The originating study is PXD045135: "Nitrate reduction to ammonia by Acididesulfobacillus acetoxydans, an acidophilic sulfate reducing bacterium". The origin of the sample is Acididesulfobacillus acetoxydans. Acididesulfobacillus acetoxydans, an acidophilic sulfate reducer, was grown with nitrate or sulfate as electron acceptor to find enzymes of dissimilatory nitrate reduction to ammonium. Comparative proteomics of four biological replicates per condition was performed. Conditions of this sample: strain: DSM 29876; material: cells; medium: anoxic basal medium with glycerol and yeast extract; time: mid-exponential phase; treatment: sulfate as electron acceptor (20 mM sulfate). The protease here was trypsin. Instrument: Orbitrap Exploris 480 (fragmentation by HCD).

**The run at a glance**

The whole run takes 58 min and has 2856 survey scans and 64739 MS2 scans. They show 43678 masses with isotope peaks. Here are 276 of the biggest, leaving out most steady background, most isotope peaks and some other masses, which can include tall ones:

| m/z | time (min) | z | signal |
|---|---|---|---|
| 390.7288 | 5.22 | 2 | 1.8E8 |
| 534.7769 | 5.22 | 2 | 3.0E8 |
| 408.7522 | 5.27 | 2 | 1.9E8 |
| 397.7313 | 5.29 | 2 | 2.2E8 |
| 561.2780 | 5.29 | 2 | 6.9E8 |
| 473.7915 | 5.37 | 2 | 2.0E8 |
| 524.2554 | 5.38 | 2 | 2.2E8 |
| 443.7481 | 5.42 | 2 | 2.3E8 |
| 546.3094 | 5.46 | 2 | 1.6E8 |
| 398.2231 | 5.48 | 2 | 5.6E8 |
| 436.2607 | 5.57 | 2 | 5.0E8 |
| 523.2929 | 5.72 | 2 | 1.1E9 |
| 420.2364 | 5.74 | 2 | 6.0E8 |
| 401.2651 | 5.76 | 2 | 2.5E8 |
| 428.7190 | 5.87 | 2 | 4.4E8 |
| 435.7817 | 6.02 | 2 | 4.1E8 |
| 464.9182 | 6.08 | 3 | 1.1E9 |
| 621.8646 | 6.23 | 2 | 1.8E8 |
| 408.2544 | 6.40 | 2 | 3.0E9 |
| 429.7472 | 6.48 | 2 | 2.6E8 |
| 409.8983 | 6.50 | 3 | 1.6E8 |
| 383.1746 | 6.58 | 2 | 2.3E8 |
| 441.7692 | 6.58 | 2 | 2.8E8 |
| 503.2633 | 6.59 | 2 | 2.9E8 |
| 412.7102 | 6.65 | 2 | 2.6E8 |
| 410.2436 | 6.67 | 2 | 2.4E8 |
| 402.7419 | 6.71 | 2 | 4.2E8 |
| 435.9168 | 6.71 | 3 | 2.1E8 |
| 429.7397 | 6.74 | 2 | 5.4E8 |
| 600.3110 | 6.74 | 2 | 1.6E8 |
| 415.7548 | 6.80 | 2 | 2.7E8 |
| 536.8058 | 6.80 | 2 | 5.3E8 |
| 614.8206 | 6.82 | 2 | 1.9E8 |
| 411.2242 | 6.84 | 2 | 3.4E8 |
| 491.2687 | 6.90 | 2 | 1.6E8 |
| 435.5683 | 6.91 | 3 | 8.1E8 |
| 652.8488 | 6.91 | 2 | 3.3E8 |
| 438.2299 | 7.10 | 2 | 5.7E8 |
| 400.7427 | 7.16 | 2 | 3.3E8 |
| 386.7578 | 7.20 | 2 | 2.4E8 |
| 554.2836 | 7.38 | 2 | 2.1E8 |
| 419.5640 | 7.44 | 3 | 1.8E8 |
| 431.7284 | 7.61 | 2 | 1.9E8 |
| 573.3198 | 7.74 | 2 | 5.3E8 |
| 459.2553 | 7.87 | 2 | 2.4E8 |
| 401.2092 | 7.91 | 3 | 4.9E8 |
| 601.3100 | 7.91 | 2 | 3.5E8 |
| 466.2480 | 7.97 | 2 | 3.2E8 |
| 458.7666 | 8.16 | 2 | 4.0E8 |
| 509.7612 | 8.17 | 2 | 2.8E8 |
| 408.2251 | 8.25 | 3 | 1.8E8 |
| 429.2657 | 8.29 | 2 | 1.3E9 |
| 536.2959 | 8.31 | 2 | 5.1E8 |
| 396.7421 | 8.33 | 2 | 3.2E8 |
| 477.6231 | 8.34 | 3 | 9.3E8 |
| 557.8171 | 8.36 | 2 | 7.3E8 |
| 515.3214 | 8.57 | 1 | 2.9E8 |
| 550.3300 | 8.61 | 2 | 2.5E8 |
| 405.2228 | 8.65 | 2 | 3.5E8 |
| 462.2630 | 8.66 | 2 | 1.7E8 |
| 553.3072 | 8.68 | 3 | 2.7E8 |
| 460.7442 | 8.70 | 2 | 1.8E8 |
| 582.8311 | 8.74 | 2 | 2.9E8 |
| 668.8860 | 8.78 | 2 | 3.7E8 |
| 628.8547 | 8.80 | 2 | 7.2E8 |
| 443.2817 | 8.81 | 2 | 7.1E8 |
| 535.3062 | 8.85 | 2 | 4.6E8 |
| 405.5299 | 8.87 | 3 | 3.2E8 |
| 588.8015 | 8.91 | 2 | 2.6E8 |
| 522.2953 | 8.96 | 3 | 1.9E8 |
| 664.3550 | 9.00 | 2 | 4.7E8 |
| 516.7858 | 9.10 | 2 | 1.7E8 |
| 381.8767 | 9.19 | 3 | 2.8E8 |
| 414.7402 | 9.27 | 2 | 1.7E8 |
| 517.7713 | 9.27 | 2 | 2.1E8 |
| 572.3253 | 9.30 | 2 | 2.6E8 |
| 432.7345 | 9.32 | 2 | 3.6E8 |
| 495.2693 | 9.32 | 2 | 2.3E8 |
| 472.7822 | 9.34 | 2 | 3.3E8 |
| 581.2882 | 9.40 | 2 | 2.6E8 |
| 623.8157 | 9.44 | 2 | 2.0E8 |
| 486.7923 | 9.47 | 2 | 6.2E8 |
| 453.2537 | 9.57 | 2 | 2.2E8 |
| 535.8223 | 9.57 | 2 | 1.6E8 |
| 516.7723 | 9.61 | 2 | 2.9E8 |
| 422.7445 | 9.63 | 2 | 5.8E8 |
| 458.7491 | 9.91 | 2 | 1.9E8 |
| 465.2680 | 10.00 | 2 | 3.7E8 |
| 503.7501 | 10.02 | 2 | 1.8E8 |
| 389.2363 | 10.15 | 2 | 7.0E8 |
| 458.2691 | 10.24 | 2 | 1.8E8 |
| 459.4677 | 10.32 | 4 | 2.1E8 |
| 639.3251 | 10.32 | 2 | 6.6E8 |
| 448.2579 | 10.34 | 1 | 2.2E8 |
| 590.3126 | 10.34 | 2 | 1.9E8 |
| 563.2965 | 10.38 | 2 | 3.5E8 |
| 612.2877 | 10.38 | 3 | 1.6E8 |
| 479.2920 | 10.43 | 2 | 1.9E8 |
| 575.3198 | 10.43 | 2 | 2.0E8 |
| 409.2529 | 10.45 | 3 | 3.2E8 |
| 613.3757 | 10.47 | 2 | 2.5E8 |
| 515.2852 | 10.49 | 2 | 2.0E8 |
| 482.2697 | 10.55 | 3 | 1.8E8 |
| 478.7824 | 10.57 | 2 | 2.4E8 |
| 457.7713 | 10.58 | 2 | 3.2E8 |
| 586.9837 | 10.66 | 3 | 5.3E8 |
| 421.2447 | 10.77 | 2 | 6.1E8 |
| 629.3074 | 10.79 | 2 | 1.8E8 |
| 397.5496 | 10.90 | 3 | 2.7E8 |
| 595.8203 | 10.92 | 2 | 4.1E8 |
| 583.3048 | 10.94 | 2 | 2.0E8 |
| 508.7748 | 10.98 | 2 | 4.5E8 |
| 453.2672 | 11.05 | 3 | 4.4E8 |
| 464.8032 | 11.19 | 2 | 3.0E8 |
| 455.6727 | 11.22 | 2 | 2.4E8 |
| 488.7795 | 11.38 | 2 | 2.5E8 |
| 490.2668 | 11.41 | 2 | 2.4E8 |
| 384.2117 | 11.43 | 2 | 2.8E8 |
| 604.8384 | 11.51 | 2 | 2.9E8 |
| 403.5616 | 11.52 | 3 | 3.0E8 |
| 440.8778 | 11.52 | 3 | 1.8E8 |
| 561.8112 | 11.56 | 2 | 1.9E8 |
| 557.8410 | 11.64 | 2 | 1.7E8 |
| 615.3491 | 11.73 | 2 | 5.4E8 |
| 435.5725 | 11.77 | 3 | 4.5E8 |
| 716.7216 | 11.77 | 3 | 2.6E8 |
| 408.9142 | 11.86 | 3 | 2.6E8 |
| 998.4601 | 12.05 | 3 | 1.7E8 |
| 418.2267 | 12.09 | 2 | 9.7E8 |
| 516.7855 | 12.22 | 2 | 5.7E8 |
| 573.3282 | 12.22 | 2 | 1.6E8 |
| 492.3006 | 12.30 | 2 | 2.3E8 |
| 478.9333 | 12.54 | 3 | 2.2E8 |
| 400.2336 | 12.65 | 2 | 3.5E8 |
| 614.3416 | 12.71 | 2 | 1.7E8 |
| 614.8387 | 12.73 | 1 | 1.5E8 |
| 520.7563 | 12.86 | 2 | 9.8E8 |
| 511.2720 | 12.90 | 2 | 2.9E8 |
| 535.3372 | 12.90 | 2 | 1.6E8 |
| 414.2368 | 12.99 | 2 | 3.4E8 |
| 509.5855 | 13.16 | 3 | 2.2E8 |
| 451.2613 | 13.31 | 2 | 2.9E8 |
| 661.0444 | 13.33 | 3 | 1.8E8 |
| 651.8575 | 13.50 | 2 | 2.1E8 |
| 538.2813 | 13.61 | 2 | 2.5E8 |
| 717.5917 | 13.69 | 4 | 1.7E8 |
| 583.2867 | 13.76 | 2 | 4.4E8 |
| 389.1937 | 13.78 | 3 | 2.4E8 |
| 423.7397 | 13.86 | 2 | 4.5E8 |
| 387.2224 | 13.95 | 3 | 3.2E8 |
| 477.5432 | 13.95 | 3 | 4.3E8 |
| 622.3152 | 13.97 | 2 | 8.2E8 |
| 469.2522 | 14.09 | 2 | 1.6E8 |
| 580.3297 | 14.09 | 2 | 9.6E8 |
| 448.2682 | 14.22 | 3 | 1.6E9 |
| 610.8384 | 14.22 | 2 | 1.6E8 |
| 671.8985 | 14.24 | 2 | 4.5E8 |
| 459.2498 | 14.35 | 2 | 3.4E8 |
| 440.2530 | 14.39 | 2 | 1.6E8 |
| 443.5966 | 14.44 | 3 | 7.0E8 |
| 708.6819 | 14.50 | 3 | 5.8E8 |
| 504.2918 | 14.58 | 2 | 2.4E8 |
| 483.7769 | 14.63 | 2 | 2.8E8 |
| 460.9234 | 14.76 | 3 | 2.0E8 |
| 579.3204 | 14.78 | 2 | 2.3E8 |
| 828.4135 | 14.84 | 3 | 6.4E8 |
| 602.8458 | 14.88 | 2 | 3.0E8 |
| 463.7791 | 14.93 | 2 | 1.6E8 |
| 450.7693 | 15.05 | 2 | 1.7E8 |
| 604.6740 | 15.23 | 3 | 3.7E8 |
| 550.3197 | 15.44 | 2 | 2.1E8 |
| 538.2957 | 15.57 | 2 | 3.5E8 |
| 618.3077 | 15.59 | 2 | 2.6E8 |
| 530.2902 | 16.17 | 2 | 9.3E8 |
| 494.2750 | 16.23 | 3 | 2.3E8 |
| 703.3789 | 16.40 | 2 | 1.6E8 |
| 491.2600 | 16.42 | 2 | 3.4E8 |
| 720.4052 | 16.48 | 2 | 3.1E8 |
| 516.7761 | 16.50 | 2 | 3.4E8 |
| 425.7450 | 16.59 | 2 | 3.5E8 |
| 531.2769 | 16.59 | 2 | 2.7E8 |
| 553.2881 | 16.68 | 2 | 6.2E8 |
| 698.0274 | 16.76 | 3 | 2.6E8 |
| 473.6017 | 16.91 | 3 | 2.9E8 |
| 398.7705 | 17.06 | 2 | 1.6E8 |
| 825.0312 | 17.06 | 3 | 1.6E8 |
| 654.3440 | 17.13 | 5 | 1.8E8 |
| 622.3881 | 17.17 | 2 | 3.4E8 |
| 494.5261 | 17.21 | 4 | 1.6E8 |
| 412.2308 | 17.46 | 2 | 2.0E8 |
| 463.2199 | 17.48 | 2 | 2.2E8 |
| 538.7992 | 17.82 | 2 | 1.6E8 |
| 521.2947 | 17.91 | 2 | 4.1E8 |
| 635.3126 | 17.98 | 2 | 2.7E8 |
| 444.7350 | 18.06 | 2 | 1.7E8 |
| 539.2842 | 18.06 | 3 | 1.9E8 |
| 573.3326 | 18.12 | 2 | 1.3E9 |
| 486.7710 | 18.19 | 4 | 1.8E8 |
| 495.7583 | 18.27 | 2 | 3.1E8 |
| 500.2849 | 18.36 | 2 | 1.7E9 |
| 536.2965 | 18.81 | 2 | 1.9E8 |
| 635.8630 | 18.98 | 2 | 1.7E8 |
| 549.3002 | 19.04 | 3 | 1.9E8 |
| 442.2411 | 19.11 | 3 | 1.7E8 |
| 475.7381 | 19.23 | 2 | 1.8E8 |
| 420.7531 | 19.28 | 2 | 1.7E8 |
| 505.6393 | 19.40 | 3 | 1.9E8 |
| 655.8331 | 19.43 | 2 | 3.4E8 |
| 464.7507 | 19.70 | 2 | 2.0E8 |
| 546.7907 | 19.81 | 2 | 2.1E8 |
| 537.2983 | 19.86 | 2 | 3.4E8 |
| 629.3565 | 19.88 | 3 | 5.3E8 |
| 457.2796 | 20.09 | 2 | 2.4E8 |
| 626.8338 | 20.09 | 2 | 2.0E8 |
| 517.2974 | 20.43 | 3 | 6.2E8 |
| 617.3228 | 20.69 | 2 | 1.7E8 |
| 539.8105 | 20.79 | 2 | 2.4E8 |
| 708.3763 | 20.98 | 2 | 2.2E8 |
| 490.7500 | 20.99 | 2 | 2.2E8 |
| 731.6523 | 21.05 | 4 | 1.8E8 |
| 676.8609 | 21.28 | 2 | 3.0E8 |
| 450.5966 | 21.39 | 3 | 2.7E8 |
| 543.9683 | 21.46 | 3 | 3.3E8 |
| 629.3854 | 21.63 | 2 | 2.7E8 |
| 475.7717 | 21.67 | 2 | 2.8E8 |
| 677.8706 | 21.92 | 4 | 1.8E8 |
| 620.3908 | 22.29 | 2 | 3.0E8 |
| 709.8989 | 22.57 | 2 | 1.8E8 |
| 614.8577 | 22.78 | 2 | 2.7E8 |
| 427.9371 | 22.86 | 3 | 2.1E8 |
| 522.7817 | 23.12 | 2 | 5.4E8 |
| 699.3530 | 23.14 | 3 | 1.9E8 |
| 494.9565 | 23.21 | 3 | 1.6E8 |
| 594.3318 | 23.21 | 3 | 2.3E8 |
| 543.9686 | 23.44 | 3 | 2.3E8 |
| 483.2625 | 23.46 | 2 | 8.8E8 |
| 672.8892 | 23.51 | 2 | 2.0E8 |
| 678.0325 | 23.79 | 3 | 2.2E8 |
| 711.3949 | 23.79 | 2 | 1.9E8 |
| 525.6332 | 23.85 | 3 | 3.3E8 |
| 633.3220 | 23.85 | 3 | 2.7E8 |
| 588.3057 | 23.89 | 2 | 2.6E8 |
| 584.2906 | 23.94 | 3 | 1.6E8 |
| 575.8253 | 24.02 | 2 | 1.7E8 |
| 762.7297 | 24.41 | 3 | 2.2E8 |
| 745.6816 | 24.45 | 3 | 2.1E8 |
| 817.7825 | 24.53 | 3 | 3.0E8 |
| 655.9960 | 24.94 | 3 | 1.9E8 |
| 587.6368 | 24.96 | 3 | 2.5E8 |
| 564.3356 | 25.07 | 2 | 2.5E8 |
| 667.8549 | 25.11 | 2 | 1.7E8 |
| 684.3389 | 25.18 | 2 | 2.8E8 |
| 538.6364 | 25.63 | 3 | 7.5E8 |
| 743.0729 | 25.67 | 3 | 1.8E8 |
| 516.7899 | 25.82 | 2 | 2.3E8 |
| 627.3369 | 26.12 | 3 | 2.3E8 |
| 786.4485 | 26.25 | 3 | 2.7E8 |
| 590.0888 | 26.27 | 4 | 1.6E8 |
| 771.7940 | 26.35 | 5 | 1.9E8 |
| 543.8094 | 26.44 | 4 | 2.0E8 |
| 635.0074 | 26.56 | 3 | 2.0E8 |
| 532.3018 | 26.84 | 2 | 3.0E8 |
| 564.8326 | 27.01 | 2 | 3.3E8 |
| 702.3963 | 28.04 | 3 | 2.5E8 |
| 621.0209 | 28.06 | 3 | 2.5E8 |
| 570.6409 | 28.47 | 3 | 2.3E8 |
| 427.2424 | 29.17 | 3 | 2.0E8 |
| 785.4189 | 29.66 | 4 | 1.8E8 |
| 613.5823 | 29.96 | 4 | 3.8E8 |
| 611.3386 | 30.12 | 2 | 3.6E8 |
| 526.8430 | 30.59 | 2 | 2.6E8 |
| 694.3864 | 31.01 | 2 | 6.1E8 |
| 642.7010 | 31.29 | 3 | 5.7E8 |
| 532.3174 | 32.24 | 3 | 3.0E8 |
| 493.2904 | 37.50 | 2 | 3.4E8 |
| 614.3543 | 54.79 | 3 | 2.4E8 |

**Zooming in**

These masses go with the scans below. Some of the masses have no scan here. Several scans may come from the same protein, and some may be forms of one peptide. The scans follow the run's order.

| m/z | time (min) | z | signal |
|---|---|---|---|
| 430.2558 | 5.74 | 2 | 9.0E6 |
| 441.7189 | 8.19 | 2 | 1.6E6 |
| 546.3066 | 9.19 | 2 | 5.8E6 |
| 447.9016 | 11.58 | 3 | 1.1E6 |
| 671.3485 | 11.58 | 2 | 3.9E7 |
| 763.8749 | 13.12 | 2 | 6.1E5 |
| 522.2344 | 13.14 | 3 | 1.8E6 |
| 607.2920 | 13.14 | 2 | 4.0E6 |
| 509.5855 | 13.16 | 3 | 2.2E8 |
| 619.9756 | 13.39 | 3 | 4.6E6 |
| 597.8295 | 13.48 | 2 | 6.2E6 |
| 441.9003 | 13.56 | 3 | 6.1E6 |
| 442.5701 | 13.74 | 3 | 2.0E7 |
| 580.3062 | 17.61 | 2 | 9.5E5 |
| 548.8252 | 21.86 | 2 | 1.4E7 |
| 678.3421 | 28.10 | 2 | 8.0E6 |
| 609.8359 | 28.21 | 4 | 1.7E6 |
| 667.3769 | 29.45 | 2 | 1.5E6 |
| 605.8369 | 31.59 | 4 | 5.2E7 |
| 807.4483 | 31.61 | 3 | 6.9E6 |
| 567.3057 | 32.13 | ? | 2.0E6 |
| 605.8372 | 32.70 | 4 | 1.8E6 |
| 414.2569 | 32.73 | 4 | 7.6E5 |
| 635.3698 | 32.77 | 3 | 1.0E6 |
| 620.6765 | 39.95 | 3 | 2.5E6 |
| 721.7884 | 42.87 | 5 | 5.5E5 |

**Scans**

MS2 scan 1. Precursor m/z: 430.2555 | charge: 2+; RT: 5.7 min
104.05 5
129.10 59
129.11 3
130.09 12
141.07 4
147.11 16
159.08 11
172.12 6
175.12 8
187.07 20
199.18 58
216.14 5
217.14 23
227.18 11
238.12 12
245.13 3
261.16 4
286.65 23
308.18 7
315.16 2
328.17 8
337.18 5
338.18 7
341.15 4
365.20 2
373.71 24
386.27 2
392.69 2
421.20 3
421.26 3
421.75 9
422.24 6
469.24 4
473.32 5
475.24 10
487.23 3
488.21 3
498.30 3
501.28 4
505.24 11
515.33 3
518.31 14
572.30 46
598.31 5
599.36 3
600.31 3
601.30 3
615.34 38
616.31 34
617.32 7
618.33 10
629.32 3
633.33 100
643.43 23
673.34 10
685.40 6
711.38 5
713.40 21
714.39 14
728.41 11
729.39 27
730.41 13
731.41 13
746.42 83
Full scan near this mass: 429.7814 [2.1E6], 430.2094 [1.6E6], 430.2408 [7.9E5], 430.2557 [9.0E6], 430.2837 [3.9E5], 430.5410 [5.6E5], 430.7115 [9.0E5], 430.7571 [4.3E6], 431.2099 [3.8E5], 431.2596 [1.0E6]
Peptide: LLDRTNK
Confidence in the match: secure
Assignments: 147.11 is y1 | 261.16 is y2 | 518.31 is y4 | 633.33 is y5 | 746.42 is y6 | 373.71 is y6(2+) | 227.18 is b2 | 498.30 is b4 | 713.40 is b6 | 129.10 is y1-18 | 130.09 is y1-17 | 501.28 is y4-17 | 616.31 is y5-17 | 728.41 is y6-18 | 729.39 is y6-17 | 365.20 is y6-17(2+) | 199.18 is a2 | 685.40 is a6 | 487.23 is internal-DRTN | 129.11 is imm. R

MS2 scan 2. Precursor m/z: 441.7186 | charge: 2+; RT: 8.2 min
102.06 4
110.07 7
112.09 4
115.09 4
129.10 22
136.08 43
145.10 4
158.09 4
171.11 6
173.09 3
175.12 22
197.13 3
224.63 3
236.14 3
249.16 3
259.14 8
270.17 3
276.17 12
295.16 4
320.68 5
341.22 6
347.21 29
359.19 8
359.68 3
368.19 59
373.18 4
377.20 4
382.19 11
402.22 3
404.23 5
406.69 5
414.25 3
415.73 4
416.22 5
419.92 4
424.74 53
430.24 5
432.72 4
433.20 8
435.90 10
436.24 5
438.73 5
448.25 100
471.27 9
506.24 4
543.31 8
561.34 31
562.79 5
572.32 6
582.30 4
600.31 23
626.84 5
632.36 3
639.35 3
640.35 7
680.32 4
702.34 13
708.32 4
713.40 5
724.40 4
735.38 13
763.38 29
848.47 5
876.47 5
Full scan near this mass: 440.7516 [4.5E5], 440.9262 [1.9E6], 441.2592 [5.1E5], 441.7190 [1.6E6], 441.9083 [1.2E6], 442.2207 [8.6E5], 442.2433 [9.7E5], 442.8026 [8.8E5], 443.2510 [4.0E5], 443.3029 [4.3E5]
Peptide: unidentified

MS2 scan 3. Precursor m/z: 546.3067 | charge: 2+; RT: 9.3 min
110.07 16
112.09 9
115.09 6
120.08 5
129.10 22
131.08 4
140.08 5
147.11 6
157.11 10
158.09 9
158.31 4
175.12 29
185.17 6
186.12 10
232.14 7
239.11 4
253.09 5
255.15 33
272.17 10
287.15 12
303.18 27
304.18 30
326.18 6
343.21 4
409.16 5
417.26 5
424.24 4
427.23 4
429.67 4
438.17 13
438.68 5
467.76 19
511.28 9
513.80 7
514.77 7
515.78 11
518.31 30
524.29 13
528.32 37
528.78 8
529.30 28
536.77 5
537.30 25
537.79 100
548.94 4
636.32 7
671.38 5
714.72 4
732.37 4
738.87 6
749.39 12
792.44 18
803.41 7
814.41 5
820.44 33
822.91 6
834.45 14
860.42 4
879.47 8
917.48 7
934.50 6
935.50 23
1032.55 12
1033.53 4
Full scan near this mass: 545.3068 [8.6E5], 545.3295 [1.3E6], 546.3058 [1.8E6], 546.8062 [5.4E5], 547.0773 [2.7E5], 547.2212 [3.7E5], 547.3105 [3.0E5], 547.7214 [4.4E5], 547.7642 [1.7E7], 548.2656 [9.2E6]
Peptide: RTYQSLAPR
Confidence in the match: secure
Assignments: 175.12 is y1 | 272.17 is y2 | 343.21 is y3 | 671.38 is y6 | 834.45 is y7 | 935.50 is y8 | 636.32 is b5 | 749.39 is b6 | 820.44 is b7 | 917.48 is b8 | 157.11 is y1-18 | 158.09 is y1-17 | 255.15 is y2-17 | 326.18 is y3-17 | 732.37 is b6-17 | 803.41 is b7-17 | 792.44 is a7 | 537.30 is parent-18(2+) | 537.79 is parent-17(2+) | 112.09 is imm. R-17

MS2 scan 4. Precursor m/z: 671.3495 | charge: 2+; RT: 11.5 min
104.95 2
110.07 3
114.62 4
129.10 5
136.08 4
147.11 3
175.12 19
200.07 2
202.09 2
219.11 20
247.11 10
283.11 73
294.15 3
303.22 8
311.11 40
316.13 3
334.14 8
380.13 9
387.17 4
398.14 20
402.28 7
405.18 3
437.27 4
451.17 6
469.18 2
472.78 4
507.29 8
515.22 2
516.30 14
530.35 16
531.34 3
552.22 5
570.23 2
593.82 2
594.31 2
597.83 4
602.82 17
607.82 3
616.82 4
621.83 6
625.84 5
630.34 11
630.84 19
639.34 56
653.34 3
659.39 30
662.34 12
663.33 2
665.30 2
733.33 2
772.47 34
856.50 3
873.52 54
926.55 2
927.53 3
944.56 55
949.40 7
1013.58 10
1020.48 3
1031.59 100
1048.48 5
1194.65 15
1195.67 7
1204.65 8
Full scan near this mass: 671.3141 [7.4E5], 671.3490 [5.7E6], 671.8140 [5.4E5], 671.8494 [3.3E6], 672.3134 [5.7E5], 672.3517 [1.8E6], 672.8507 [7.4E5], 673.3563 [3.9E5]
Peptide: M[Oxidation]YSATLEQVKR
Confidence in the match: secure
Assignments: 175.12 is y1 | 303.22 is y2 | 402.28 is y3 | 530.35 is y4 | 659.39 is y5 | 772.47 is y6 | 873.52 is y7 | 437.27 is y7(2+) | 944.56 is y8 | 472.78 is y8(2+) | 1031.59 is y9 | 516.30 is y9(2+) | 1194.65 is y10 | 597.83 is y10(2+) | 311.11 is b2 | 398.14 is b3 | 469.18 is b4 | 570.23 is b5 | 856.50 is y7-17 | 926.55 is y8-18 | 927.53 is y8-17 | 1013.58 is y9-18 | 507.29 is y9-18(2+) | 247.11 is b2-64 | 334.14 is b3-64 | 380.13 is b3-18 | 405.18 is b4-64 | 451.17 is b4-18 | 552.22 is b5-18 | 665.30 is b6-18 | 283.11 is a2 | 662.34 is parent-18(2+) | 136.08 is imm. Y

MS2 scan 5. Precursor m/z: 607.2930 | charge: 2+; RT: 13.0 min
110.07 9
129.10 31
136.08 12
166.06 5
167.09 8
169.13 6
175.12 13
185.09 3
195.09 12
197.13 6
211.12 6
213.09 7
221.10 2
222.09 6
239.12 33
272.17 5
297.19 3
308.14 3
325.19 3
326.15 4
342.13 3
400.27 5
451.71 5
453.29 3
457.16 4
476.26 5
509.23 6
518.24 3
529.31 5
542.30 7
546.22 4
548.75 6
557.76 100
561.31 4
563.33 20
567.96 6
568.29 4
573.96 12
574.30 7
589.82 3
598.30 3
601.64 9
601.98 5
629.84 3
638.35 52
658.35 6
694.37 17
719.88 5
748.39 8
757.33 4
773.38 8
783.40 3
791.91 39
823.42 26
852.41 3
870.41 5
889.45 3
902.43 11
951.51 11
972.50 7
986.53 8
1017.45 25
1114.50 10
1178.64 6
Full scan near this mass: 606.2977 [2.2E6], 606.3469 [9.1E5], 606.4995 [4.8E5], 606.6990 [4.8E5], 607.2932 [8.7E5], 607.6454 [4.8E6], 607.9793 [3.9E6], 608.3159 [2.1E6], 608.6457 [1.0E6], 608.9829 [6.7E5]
Peptide: VPDEDEEKPR
Confidence in the match: secure
Assignments: 175.12 is y1 | 272.17 is y2 | 400.27 is y3 | 529.31 is y4 | 658.35 is y5 | 773.38 is y6 | 902.43 is y7 | 451.71 is y7(2+) | 1017.45 is y8 | 509.23 is y8(2+) | 1114.50 is y9 | 557.76 is y9(2+) | 197.13 is b2 | 548.75 is y9-18(2+) | 169.13 is a2 | 342.13 is internal-PDE | 457.16 is internal-PDED

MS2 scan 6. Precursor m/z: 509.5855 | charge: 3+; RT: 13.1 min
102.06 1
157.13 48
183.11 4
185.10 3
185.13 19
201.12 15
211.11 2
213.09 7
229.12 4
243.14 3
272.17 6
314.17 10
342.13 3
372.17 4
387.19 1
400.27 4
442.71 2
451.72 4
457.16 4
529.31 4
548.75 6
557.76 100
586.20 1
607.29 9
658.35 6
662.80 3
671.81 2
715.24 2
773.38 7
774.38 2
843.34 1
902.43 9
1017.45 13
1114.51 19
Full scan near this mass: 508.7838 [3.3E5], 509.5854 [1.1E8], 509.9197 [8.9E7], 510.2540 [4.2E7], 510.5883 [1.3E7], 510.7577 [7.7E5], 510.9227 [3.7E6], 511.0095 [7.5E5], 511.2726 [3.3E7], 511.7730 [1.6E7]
Against scan 5, the neutral mass is about 313.16 Da heavier. The two peak together, so the shorter may have broken off the longer in the ion source. Shared peaks include scan 5's y4, y5, y6, y7, y7(2+), y8, y9 and y9(2+).
Peptide: AIEVPDEDEEKPR
Confidence in the match: secure
Assignments: 272.17 is y2 | 400.27 is y3 | 529.31 is y4 | 658.35 is y5 | 773.38 is y6 | 387.19 is y6(2+) | 902.43 is y7 | 451.72 is y7(2+) | 1017.45 is y8 | 1114.51 is y9 | 557.76 is y9(2+) | 607.29 is y10(2+) | 671.81 is y11(2+) | 185.13 is b2 | 314.17 is b3 | 442.71 is y7-18(2+) | 548.75 is y9-18(2+) | 662.80 is y11-18(2+) | 157.13 is a2 | 201.12 is internal-EV-28 | 211.11 is internal-EV-18 | 213.09 is internal-PD | 229.12 is internal-EV | 243.14 is internal-IE | 342.13 is internal-PDE | 457.16 is internal-PDED | 586.20 is internal-PDEDE | 102.06 is imm. E

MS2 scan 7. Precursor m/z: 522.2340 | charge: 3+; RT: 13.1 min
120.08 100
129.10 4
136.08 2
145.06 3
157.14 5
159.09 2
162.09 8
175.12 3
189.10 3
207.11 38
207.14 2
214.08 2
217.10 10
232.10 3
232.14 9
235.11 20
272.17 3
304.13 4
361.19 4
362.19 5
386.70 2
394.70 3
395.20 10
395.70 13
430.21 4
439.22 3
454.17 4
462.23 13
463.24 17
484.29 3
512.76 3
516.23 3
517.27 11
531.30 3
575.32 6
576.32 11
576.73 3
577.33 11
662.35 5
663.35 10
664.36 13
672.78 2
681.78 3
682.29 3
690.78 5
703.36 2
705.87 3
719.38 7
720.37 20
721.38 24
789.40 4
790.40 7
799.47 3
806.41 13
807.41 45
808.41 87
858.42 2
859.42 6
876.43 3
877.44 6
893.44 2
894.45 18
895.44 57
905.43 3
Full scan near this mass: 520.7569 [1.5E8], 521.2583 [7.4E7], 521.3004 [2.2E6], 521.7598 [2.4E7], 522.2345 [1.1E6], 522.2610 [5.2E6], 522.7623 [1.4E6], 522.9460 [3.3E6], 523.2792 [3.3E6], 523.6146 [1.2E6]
Peptide: no reliable match

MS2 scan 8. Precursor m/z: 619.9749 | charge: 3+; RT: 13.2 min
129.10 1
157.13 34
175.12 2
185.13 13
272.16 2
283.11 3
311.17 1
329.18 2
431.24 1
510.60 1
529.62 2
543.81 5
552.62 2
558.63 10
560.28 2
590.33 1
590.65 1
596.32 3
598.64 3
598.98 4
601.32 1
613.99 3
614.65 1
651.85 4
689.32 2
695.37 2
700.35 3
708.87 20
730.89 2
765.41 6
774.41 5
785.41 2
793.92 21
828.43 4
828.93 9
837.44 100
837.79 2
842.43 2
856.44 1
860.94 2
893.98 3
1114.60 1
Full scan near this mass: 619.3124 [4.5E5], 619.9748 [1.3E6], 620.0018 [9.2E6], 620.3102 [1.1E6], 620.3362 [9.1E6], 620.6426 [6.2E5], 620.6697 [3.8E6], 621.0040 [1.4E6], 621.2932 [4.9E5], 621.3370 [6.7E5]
Relative to scan 4, the neutral mass is about 516.22 Da heavier. Shifted by that mass, divided by the ion's charge: that scan's y7(2+) to 695.37 (y12(2+) here), y8(2+) to 730.89 (y13(2+) here), y9(2+) to 774.41 (y14(2+) here).
Peptide: M[Oxidation]YSATLEQVKRDSGEK
Confidence in the match: uncertain
Assignments: 695.37 is y12(2+) | 730.89 is y13(2+) | 774.41 is y14(2+) | 129.10 is y1-18 | 765.41 is y14-18(2+) | 283.11 is a2 | 598.64 is parent-64(3+) | 598.98 is parent-64(3+) 13C
Another precursor seems to contribute: ALSGINTDRLKEEQQR [z=3] - 175.12 is y1 | 185.13 is b2 | 272.16 is b3 | 329.18 is b4 | 431.24 is y3 | 560.28 is y4 | 689.32 is y5

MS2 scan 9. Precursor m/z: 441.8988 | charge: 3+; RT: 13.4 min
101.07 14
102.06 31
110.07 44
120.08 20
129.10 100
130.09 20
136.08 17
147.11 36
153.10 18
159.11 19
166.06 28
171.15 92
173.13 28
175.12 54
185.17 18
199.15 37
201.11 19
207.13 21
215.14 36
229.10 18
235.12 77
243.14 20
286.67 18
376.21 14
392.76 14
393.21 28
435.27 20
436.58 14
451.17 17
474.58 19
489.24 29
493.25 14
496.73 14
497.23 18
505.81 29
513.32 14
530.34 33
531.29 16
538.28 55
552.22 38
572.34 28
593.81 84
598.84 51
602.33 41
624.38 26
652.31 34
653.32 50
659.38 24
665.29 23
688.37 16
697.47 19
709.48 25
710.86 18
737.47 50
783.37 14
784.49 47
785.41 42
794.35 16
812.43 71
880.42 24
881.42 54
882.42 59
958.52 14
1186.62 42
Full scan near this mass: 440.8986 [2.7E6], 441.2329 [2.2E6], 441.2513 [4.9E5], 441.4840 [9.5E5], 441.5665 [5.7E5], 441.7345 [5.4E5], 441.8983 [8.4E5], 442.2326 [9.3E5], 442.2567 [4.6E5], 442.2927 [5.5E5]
Peptide: M[Oxidation]YSAT[Dehydrated]LEQVKR
Confidence in the match: outside chance
Other possibilities: M[Oxidation]YS[Dehydrated]ATLEQVKR, outside chance
The peaks do not settle the modification site.
Assignments, assuming the first: 175.12 is y1 | 530.34 is y4 | 659.38 is y5 | 552.22 is b5 | 665.29 is b6 | 794.35 is b7 | 513.32 is y4-17 | 451.17 is b4-18 | 101.07 is imm. Q | 102.06 is imm. E | 136.08 is imm. Y

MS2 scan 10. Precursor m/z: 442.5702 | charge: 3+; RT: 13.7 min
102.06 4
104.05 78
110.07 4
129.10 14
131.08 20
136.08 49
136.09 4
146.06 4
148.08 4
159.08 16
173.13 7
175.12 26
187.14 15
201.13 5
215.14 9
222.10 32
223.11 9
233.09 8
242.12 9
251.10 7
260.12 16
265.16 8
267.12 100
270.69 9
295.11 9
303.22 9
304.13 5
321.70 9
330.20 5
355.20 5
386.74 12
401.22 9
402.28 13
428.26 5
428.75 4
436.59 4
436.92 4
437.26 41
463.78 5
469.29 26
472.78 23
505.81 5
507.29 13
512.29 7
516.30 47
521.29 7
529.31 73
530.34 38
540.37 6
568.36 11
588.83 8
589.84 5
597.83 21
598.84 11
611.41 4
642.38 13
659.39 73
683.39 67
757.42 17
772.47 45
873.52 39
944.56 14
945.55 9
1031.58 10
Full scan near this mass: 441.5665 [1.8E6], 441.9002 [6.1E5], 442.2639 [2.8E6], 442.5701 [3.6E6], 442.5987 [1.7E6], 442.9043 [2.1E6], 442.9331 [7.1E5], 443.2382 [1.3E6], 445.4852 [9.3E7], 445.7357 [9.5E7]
Against scan 4, this peptide measures about 16.00 Da lighter. Recurring here: that scan's y6, y7, y7(2+), y8, y8(2+), y9, y9(2+) and y10(2+). Shifted by that mass: that scan's b2 to 295.11.
Peptide: MYSATLEQVKR
Confidence in the match: secure
Assignments: 175.12 is y1 | 303.22 is y2 | 402.28 is y3 | 530.34 is y4 | 659.39 is y5 | 330.20 is y5(2+) | 772.47 is y6 | 386.74 is y6(2+) | 873.52 is y7 | 437.26 is y7(2+) | 944.56 is y8 | 472.78 is y8(2+) | 1031.58 is y9 | 516.30 is y9(2+) | 597.83 is y10(2+) | 295.11 is b2 | 428.26 is y7-18(2+) | 428.75 is y7-17(2+) | 463.78 is y8-18(2+) | 507.29 is y9-18(2+) | 588.83 is y10-18(2+) | 267.12 is a2 | 131.08 is internal-SA-28 | 159.08 is internal-SA | 187.14 is internal-TL-28 | 215.14 is internal-TL | 223.11 is internal-YS-28 | 233.09 is internal-YS-18 | 242.12 is internal-SAT-18 | 251.10 is internal-YS | 260.12 is internal-SAT | 102.06 is imm. E | 104.05 is imm. M | 136.08 is imm. Y

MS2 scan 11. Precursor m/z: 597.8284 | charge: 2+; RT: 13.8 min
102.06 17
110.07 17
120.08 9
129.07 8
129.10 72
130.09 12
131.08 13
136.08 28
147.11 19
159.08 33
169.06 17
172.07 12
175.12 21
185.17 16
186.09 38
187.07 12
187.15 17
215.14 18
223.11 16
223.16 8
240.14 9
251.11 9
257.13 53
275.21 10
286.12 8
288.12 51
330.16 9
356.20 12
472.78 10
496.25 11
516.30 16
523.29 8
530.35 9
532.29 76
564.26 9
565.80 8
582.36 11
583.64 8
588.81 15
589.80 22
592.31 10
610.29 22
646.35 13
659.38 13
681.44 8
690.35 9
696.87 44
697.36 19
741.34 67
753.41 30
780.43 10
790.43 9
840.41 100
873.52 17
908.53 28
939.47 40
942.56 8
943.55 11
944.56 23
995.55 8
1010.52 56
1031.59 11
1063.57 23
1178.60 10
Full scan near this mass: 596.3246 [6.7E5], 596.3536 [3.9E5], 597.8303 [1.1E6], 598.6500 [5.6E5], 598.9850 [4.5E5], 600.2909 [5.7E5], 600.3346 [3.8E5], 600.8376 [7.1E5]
Compared with scan 10, the neutral mass is about 131.05 Da lighter. Shared peaks include that scan's y1, y4, y5, y7, y8, y8(2+), y9 and y9(2+).
Peptide: YSATLEQVKR
Confidence in the match: probable
Assignments: 175.12 is y1 | 530.35 is y4 | 659.38 is y5 | 873.52 is y7 | 944.56 is y8 | 472.78 is y8(2+) | 1031.59 is y9 | 516.30 is y9(2+) | 251.11 is b2 | 223.11 is a2 | 588.81 is parent-18(2+) | 102.06 is imm. E | 136.08 is imm. Y
Another precursor seems to contribute: GQAVVMNTYGR [z=2] - 186.09 is b2 | 257.13 is b3 | 356.20 is b4 | 496.25 is y4 | 610.29 is y5 | 741.34 is y6 | 840.41 is y7 | 939.47 is y8 | 1010.52 is y9

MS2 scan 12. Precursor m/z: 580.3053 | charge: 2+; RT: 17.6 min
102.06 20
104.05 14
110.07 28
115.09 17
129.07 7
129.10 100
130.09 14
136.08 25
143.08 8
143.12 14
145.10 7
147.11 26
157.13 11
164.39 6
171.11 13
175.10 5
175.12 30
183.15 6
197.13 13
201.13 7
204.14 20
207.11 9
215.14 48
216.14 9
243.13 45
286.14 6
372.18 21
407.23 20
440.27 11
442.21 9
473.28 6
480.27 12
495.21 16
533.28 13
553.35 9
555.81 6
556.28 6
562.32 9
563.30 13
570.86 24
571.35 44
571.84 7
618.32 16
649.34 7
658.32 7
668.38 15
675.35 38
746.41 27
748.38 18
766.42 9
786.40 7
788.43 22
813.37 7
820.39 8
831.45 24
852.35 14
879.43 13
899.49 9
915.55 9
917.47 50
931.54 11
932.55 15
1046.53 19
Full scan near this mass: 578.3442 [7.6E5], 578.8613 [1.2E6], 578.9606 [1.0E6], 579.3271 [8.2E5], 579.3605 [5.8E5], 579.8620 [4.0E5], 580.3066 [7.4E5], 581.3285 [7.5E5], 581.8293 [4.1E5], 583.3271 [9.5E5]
Peptide: LEELGPNPYK
Confidence in the match: secure
Assignments: 147.11 is y1 | 407.23 is y3 | 618.32 is y5 | 675.35 is y6 | 788.43 is y7 | 917.47 is y8 | 1046.53 is y9 | 243.13 is b2 | 372.18 is b3 | 129.10 is y1-18 | 130.09 is y1-17 | 658.32 is y6-17 | 215.14 is a2 | 102.06 is imm. E | 136.08 is imm. Y

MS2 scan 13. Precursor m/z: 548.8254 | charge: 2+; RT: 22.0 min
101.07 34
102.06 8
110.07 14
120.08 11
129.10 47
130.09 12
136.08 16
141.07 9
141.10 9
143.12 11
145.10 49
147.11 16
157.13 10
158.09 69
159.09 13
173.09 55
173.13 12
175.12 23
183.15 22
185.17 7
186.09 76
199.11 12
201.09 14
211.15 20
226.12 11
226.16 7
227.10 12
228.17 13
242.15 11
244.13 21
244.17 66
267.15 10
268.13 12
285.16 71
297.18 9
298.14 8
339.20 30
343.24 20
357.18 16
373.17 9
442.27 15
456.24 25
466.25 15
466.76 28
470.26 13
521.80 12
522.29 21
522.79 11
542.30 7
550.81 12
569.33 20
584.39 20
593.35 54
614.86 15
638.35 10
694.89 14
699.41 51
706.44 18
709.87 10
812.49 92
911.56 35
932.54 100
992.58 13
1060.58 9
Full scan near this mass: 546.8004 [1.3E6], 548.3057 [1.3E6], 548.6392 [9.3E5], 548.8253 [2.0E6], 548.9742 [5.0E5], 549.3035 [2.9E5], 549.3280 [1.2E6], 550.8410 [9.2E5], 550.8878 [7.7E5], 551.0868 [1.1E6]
Peptide: NAVLDAGIVPK
Confidence in the match: secure
Assignments: 147.11 is y1 | 244.17 is y2 | 343.24 is y3 | 584.39 is y6 | 699.41 is y7 | 812.49 is y8 | 911.56 is y9 | 186.09 is b2 | 285.16 is b3 | 129.10 is y1-18 | 130.09 is y1-17 | 226.16 is y2-18 | 267.15 is b3-18 | 268.13 is b3-17 | 158.09 is a2 | 242.15 is internal-AGI | 357.18 is internal-LDAG
Another precursor seems to contribute: TAAEPLQPELPAHLR [z=3] - 173.09 is b2 | 175.12 is y1 | 244.13 is b3 | 373.17 is b4 | 593.35 is y5 | 706.44 is y6 | 932.54 is y8

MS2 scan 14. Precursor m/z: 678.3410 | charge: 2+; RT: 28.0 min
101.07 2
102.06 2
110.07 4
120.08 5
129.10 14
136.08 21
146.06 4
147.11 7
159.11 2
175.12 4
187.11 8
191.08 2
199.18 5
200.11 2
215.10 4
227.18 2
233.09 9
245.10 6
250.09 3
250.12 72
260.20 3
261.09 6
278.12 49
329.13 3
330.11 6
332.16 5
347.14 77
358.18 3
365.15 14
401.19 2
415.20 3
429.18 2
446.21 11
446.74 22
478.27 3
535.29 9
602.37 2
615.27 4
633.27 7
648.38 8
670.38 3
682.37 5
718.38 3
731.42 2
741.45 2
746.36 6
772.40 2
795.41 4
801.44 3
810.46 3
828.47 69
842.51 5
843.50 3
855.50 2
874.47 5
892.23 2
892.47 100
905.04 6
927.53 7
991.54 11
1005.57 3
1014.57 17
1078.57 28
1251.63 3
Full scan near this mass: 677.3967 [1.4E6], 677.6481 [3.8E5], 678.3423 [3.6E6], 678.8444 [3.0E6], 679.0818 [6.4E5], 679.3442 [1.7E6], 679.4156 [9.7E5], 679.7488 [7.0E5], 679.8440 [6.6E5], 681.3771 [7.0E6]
Peptide: NYSVPM[Oxidation]IGSMIK
Confidence in the match: secure
Assignments: 147.11 is y1 | 260.20 is y2 | 478.27 is y4 | 535.29 is y5 | 648.38 is y6 | 795.41 is y7 | 892.47 is y8 | 446.74 is y8(2+) | 991.54 is y9 | 1078.57 is y10 | 278.12 is b2 | 365.15 is b3 | 129.10 is y1-18 | 731.42 is y7-64 | 828.47 is y8-64 | 1014.57 is y10-64 | 261.09 is b2-17 | 347.14 is b3-18 | 446.21 is b4-18 | 250.12 is a2 | 159.11 is internal-SV-28 | 187.11 is internal-SV | 245.10 is internal-PM[Oxidation] | 358.18 is internal-PM[Oxidation]I | 415.20 is internal-PM[Oxidation]IG | 633.27 is internal-PM[Oxidation]IGSM | 136.08 is imm. Y

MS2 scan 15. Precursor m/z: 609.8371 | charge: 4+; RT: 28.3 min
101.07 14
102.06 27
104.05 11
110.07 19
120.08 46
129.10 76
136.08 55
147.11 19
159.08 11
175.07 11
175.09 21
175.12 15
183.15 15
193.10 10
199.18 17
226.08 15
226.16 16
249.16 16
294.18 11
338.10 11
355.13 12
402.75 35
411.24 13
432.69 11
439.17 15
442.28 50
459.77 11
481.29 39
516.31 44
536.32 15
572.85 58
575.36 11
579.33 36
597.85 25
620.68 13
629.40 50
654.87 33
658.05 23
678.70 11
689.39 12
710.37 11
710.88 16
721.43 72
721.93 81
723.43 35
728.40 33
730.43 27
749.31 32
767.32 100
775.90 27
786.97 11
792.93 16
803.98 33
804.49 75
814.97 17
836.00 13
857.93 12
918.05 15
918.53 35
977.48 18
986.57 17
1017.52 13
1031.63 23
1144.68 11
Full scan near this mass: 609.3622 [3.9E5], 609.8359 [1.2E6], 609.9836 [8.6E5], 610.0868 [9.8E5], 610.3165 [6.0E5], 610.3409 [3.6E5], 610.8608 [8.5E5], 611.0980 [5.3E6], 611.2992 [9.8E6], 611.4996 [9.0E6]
Peptide: DSGEKSYPIW[Oxidation]LLLNPKHPAVR
Confidence in the match: probable
Assignments: 175.12 is y1 | 442.28 is y4 | 579.33 is y5 | 804.49 is y7 | 402.75 is y7(2+) | 918.53 is y8 | 459.77 is y8(2+) | 516.31 is y9(2+) | 572.85 is y10(2+) | 629.40 is y11(2+) | 730.43 is y12(2+) | 786.97 is y13(2+) | 767.32 is b7 | 432.69 is b8(2+) | 749.31 is b7-18 | 175.07 is a2 | 226.16 is internal-PK | 102.06 is imm. E | 110.07 is imm. H | 136.08 is imm. Y

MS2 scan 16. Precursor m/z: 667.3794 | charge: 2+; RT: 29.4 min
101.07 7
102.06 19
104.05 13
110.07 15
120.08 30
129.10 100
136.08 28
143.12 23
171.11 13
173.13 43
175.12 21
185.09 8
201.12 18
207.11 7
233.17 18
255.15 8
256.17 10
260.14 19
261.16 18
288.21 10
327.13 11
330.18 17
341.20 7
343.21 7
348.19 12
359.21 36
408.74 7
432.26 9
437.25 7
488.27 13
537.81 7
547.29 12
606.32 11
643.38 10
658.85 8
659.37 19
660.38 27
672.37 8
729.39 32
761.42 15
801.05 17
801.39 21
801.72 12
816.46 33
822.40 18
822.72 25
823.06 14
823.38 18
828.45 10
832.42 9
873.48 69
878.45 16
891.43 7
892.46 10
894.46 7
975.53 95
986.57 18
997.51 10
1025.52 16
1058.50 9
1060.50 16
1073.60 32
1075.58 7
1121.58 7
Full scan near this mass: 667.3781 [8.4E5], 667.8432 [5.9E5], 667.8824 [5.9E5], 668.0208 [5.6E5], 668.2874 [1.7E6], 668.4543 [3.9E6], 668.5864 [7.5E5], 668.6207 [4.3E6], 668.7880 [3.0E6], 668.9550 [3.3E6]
Peptide: LFSIGPITSATAR
Confidence in the match: secure
Assignments: 175.12 is y1 | 606.32 is y6 | 816.46 is y8 | 408.74 is y8(2+) | 873.48 is y9 | 437.25 is y9(2+) | 986.57 is y10 | 1073.60 is y11 | 261.16 is b2 | 348.19 is b3 | 330.18 is b3-18 | 233.17 is a2 | 120.08 is imm. F

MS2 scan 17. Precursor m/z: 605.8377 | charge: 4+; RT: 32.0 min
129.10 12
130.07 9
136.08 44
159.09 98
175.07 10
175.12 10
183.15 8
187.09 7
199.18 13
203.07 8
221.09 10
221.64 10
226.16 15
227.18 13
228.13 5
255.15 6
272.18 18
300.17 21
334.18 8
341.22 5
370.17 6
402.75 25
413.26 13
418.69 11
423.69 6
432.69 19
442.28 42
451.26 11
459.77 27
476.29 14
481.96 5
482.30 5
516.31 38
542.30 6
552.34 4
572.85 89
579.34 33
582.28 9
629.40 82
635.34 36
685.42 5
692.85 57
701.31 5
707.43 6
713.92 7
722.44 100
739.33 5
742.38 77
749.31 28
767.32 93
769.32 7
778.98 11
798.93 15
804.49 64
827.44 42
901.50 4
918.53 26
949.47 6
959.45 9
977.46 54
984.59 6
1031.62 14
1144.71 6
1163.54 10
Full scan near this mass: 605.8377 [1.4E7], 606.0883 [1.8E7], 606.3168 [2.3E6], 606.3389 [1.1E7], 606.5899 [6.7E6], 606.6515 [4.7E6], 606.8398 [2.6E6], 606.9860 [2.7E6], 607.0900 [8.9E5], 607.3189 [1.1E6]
Relative to scan 15, the neutral mass is about 16.00 Da lighter. Shared peaks include scan 15's y5, y7, y7(2+), y8, y8(2+), y9(2+), y10(2+) and y11(2+). Moved by the same mass, divided by the ion's charge: scan 15's y12(2+) to 722.44, y13(2+) to 778.98.
Peptide: DSGEKSYPIWLLLNPKHPAVR
Confidence in the match: secure
Assignments: 175.12 is y1 | 442.28 is y4 | 221.64 is y4(2+) | 579.34 is y5 | 707.43 is y6 | 804.49 is y7 | 402.75 is y7(2+) | 918.53 is y8 | 459.77 is y8(2+) | 1031.62 is y9 | 516.31 is y9(2+) | 1144.71 is y10 | 572.85 is y10(2+) | 629.40 is y11(2+) | 722.44 is y12(2+) | 481.96 is y12(3+) | 778.98 is y13(2+) | 203.07 is b2 | 767.32 is b7 | 432.69 is b8(2+) | 977.46 is b9 | 1163.54 is b10 | 582.28 is b10(2+) | 901.50 is y8-17 | 451.26 is y8-17(2+) | 713.92 is y12-17(2+) | 749.31 is b7-18 | 423.69 is b8-18(2+) | 959.45 is b9-18 | 175.07 is a2 | 739.33 is a7 | 949.47 is a9 | 199.18 is internal-LL-28 | 226.16 is internal-PK | 227.18 is internal-LL | 228.13 is internal-LN | 272.18 is internal-IW-28 | 300.17 is internal-IW | 341.22 is internal-LLN | 413.26 is internal-IWL | 136.08 is imm. Y | 159.09 is imm. W | 482.30 is y12(3+) 13C

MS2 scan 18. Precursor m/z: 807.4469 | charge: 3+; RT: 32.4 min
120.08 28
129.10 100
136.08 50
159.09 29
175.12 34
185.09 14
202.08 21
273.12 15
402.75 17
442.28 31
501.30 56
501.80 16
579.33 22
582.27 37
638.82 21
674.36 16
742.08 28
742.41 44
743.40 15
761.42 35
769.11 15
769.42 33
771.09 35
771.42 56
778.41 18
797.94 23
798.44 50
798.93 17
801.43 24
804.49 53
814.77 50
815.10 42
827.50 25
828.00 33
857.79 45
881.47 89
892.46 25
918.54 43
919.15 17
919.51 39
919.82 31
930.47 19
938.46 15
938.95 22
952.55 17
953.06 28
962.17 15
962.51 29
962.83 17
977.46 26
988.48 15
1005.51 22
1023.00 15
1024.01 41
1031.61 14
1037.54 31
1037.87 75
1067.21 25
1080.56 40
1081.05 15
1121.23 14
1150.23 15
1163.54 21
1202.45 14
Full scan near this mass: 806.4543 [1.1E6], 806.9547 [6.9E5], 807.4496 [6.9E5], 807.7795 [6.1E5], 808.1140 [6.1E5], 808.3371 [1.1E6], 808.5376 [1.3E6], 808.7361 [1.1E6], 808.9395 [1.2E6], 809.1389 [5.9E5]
The same neutral mass as scan 17, in a different charge state and at about the same time. The peaks in common include scan 17's b10(2+), y1, y4, y5, y7, y7(2+), y8 and y9.
Peptide: DSGEKSYPIWLLLNPKHPAVR
Confidence in the match: secure
Assignments: 175.12 is y1 | 442.28 is y4 | 579.33 is y5 | 804.49 is y7 | 402.75 is y7(2+) | 918.54 is y8 | 1031.61 is y9 | 827.50 is y14(2+) | 952.55 is y16(2+) | 977.46 is b9 | 1163.54 is b10 | 582.27 is b10(2+) | 638.82 is b11(2+) | 136.08 is imm. Y | 159.09 is imm. W | 828.00 is y14(2+) 13C | 953.06 is y16(2+) 13C

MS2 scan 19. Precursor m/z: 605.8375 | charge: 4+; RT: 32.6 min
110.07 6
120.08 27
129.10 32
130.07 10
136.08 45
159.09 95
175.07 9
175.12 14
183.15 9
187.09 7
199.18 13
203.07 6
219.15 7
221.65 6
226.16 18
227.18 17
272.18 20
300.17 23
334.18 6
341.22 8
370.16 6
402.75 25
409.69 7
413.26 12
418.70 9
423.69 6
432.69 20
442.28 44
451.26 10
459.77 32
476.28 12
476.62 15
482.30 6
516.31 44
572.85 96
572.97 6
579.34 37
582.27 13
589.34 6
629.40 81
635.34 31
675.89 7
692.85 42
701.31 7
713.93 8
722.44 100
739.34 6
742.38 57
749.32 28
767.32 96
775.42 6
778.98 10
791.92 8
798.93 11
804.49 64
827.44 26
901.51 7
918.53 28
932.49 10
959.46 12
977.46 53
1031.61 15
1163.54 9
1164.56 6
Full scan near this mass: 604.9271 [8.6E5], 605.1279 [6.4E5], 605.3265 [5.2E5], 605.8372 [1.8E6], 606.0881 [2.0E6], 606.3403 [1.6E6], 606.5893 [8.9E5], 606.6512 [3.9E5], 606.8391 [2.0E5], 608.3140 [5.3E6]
The same precursor as scan 17. Recurring here: scan 17's y8, y8(2+), y9, y9(2+), y10(2+), y11(2+), y12(2+) and y13(2+).
Peptide: DSGEKSYPIWLLLNPKHPAVR
Confidence in the match: secure
Assignments: 175.12 is y1 | 442.28 is y4 | 221.65 is y4(2+) | 579.34 is y5 | 804.49 is y7 | 402.75 is y7(2+) | 918.53 is y8 | 459.77 is y8(2+) | 1031.61 is y9 | 516.31 is y9(2+) | 572.85 is y10(2+) | 629.40 is y11(2+) | 722.44 is y12(2+) | 778.98 is y13(2+) | 203.07 is b2 | 767.32 is b7 | 432.69 is b8(2+) | 977.46 is b9 | 1163.54 is b10 | 582.27 is b10(2+) | 901.51 is y8-17 | 451.26 is y8-17(2+) | 713.93 is y12-17(2+) | 749.32 is b7-18 | 423.69 is b8-18(2+) | 959.46 is b9-18 | 175.07 is a2 | 199.18 is internal-LL-28 | 226.16 is internal-PK | 227.18 is internal-LL | 272.18 is internal-IW-28 | 300.17 is internal-IW | 341.22 is internal-LLN | 413.26 is internal-IWL | 110.07 is imm. H | 136.08 is imm. Y | 159.09 is imm. W

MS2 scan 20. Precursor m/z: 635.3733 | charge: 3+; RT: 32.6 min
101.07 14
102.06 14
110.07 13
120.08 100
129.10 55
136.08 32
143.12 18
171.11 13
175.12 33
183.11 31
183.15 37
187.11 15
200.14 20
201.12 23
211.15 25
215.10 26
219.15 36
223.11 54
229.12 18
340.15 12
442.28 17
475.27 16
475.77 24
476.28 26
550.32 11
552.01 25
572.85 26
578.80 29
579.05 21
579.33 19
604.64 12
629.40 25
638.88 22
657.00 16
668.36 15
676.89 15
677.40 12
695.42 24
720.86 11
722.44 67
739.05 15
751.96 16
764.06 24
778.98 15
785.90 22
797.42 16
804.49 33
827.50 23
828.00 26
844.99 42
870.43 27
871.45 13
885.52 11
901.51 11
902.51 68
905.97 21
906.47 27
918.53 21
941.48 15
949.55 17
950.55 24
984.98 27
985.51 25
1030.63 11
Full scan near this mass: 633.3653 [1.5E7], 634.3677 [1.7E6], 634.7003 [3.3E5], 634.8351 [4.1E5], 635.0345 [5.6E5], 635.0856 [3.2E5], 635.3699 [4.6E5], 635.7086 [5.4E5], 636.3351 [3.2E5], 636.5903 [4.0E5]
Compared with scan 18, this peptide measures about 516.22 Da lighter. The peaks in common include that scan's y1, y4, y5, y7, y8 and y14(2+).
Peptide: SYPIWLLLNPKHPAVR
Confidence in the match: secure
Assignments: 175.12 is y1 | 442.28 is y4 | 579.33 is y5 | 804.49 is y7 | 918.53 is y8 | 572.85 is y10(2+) | 629.40 is y11(2+) | 722.44 is y12(2+) | 778.98 is y13(2+) | 827.50 is y14(2+) | 552.01 is y14(3+) | 223.11 is a2 | 110.07 is imm. H | 136.08 is imm. Y

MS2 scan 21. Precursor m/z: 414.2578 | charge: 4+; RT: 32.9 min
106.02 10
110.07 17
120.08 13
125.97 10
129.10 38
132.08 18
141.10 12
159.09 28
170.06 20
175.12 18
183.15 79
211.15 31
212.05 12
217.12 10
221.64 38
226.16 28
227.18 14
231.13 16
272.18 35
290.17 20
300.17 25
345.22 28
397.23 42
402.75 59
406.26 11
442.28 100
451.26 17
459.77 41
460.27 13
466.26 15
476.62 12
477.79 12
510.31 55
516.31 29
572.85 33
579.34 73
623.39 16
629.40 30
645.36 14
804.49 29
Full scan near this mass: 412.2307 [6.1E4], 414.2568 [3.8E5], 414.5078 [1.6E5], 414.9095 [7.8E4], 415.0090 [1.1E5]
Relative to scan 20, the neutral mass is about 250.10 Da lighter. Shared peaks include that scan's y1, y4, y5, y7, y10(2+) and y11(2+).
Peptide: PIWLLLNPKHPAVR
Confidence in the match: secure
Assignments: 175.12 is y1 | 345.22 is y3 | 442.28 is y4 | 221.64 is y4(2+) | 579.34 is y5 | 290.17 is y5(2+) | 804.49 is y7 | 402.75 is y7(2+) | 459.77 is y8(2+) | 516.31 is y9(2+) | 572.85 is y10(2+) | 629.40 is y11(2+) | 211.15 is b2 | 397.23 is b3 | 510.31 is b4 | 623.39 is b5 | 451.26 is y8-17(2+) | 183.15 is a2 | 226.16 is internal-PK | 227.18 is internal-LL | 272.18 is internal-IW-28 | 300.17 is internal-IW | 460.27 is internal-PKHP | 110.07 is imm. H | 159.09 is imm. W

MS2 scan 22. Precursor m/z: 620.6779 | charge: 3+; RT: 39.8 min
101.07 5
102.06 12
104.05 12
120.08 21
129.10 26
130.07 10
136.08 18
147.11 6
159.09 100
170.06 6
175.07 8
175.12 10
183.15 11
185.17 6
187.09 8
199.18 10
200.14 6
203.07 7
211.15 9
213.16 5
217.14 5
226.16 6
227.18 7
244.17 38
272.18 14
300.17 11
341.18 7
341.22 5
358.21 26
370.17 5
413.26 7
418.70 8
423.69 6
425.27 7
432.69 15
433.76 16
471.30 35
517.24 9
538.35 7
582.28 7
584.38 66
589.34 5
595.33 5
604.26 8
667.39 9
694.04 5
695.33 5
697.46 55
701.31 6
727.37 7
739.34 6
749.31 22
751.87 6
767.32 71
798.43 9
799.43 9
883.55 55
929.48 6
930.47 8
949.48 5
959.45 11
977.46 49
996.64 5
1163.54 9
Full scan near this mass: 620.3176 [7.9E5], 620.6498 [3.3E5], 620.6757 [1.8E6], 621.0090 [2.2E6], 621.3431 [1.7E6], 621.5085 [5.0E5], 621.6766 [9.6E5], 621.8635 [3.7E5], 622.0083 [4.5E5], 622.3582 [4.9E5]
Against scan 18, the neutral mass is about 560.31 Da lighter. Shared peaks include that scan's b9, b10 and b10(2+). Moved by the same mass: scan 18's y9 to 471.30 (y4 here).
Peptide: DSGEKSYPIWLLLNPK
Confidence in the match: probable
Assignments: 147.11 is y1 | 244.17 is y2 | 358.21 is y3 | 471.30 is y4 | 584.38 is y5 | 697.46 is y6 | 883.55 is y7 | 996.64 is y8 | 203.07 is b2 | 517.24 is b5 | 604.26 is b6 | 767.32 is b7 | 432.69 is b8(2+) | 977.46 is b9 | 1163.54 is b10 | 582.28 is b10(2+) | 129.10 is y1-18 | 226.16 is y2-18 | 341.18 is y3-17 | 433.76 is y7-17(2+) | 749.31 is b7-18 | 423.69 is b8-18(2+) | 959.45 is b9-18 | 175.07 is a2 | 183.15 is internal-PI-28 | 199.18 is internal-LL-28 | 211.15 is internal-PI | 227.18 is internal-LL | 272.18 is internal-IW-28 | 300.17 is internal-IW | 413.26 is internal-IWL | 102.06 is imm. E | 136.08 is imm. Y | 159.09 is imm. W
Another precursor seems to contribute: FPLLSDQEMMELLHR [z=3] - 175.12 is y1 | 425.27 is y3 | 538.35 is y4 | 667.39 is y5 | 798.43 is y6

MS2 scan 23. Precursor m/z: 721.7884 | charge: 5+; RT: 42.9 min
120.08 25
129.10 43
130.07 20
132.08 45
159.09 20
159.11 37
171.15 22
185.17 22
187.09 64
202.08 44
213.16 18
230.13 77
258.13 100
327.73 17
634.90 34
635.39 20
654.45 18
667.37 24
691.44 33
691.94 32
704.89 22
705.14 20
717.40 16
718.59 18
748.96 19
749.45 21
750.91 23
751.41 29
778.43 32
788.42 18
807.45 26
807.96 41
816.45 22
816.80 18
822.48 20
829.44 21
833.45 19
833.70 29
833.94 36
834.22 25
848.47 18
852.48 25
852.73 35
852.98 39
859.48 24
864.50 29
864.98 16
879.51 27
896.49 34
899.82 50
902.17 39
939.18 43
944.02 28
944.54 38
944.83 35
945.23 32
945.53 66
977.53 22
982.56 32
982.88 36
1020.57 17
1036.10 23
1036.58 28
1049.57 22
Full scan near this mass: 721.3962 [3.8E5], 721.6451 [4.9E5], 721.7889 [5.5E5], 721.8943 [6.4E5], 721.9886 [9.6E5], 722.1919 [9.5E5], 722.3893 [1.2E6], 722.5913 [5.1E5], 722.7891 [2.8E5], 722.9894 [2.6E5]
Peptide: AWSNSNLQQEFTKAIENFDIGKTNTIPLIRR
Confidence in the match: secure
Assignments: 654.45 is y5 | 327.73 is y5(2+) | 634.90 is y11(2+) | 691.44 is y12(2+) | 748.96 is y13(2+) | 822.48 is y14(2+) | 879.51 is y15(2+) | 944.02 is y16(2+) | 667.37 is y17(3+) | 1036.10 is y18(2+) | 816.45 is y21(3+) | 859.48 is y22(3+) | 902.17 is y23(3+) | 982.56 is y25(3+) | 1020.57 is y26(3+) | 1049.57 is y27(3+) | 258.13 is b2 | 230.13 is a2 | 120.08 is imm. F | 159.09 is imm. W | 749.45 is y13(2+) 13C

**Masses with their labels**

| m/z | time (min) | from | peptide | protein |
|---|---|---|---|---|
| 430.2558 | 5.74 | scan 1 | LLDRTNK | HTH-type transcriptional regulator CysL (A0A8S0X3E7) |
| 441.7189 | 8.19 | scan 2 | unknown | - |
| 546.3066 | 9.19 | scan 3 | RTYQSLAPR | Superfamilies 1 and 2 helicase C-terminal domain protein (A0A8S0WN38) |
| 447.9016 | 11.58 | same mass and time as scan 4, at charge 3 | M[Oxidation]YSATLEQVKR | Uncharacterized protein (A0A8S0VVP9) |
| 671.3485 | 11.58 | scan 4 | M[Oxidation]YSATLEQVKR | Uncharacterized protein (A0A8S0VVP9) |
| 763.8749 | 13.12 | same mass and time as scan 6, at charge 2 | AIEVPDEDEEKPR | CoB--CoM heterodisulfide reductase 1 iron-sulfur subunit A (A0A8S0W1S7) |
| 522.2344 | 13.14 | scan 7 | unknown | - |
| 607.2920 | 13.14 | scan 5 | VPDEDEEKPR | CoB--CoM heterodisulfide reductase 1 iron-sulfur subunit A (A0A8S0W1S7) |
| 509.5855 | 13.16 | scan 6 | AIEVPDEDEEKPR | CoB--CoM heterodisulfide reductase 1 iron-sulfur subunit A (A0A8S0W1S7) |
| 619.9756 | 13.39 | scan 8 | M[Oxidation]YSATLEQVKRDSGEK (uncertain) | Uncharacterized protein (A0A8S0VVP9), if the peptide is right |
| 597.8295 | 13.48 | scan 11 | YSATLEQVKR | Uncharacterized protein (A0A8S0VVP9) |
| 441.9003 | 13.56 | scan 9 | M[Oxidation]YSAT[Dehydrated]LEQVKR (only a guess) | Uncharacterized protein (A0A8S0VVP9), if the peptide is right |
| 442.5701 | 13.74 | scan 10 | MYSATLEQVKR | Uncharacterized protein (A0A8S0VVP9) |
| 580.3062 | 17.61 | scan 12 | LEELGPNPYK | CoB--CoM heterodisulfide reductase 1 iron-sulfur subunit A (A0A8S0W1S7) |
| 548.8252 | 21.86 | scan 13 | NAVLDAGIVPK | Uncharacterized protein (A0A8S0VVP9) |
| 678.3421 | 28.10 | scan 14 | NYSVPM[Oxidation]IGSMIK | CoB--CoM heterodisulfide reductase 1 iron-sulfur subunit A (A0A8S0W1S7) |
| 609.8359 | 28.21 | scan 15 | DSGEKSYPIW[Oxidation]LLLNPKHPAVR | Uncharacterized protein (A0A8S0VVP9) |
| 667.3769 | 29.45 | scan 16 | LFSIGPITSATAR | uroporphyrinogen-III C-methyltransferase (A0A8S0X5L2) |
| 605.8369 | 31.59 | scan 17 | DSGEKSYPIWLLLNPKHPAVR | Uncharacterized protein (A0A8S0VVP9) |
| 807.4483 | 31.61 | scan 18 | DSGEKSYPIWLLLNPKHPAVR | Uncharacterized protein (A0A8S0VVP9) |
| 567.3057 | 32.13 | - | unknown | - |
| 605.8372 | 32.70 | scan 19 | DSGEKSYPIWLLLNPKHPAVR | Uncharacterized protein (A0A8S0VVP9) |
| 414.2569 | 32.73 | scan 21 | PIWLLLNPKHPAVR | Uncharacterized protein (A0A8S0VVP9) |
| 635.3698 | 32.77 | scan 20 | SYPIWLLLNPKHPAVR | Uncharacterized protein (A0A8S0VVP9) |
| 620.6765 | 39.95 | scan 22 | DSGEKSYPIWLLLNPK | Uncharacterized protein (A0A8S0VVP9) |
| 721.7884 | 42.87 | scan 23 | AWSNSNLQQEFTKAIENFDIGKTNTIPLIRR | Uncharacterized protein (A0A8S0VVP9) |

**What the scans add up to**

- Scans 4, 10, 11, 13, 15, 17, 18, 19, 20, 21, 22 and 23: 8 peptides of Uncharacterized protein (DEACI_0572, A0A8S0VVP9). These scans cover residues 1-32, 64-74 and 127-157 of its 203 residues. Scans 8 and 9 may belong here too.
- Scans 5, 6, 12 and 14: 4 peptides of CoB--CoM heterodisulfide reductase 1 iron-sulfur subunit A (DEACI_0457, A0A8S0W1S7). These scans cover residues 581-605 and 727-736 of its 738 residues.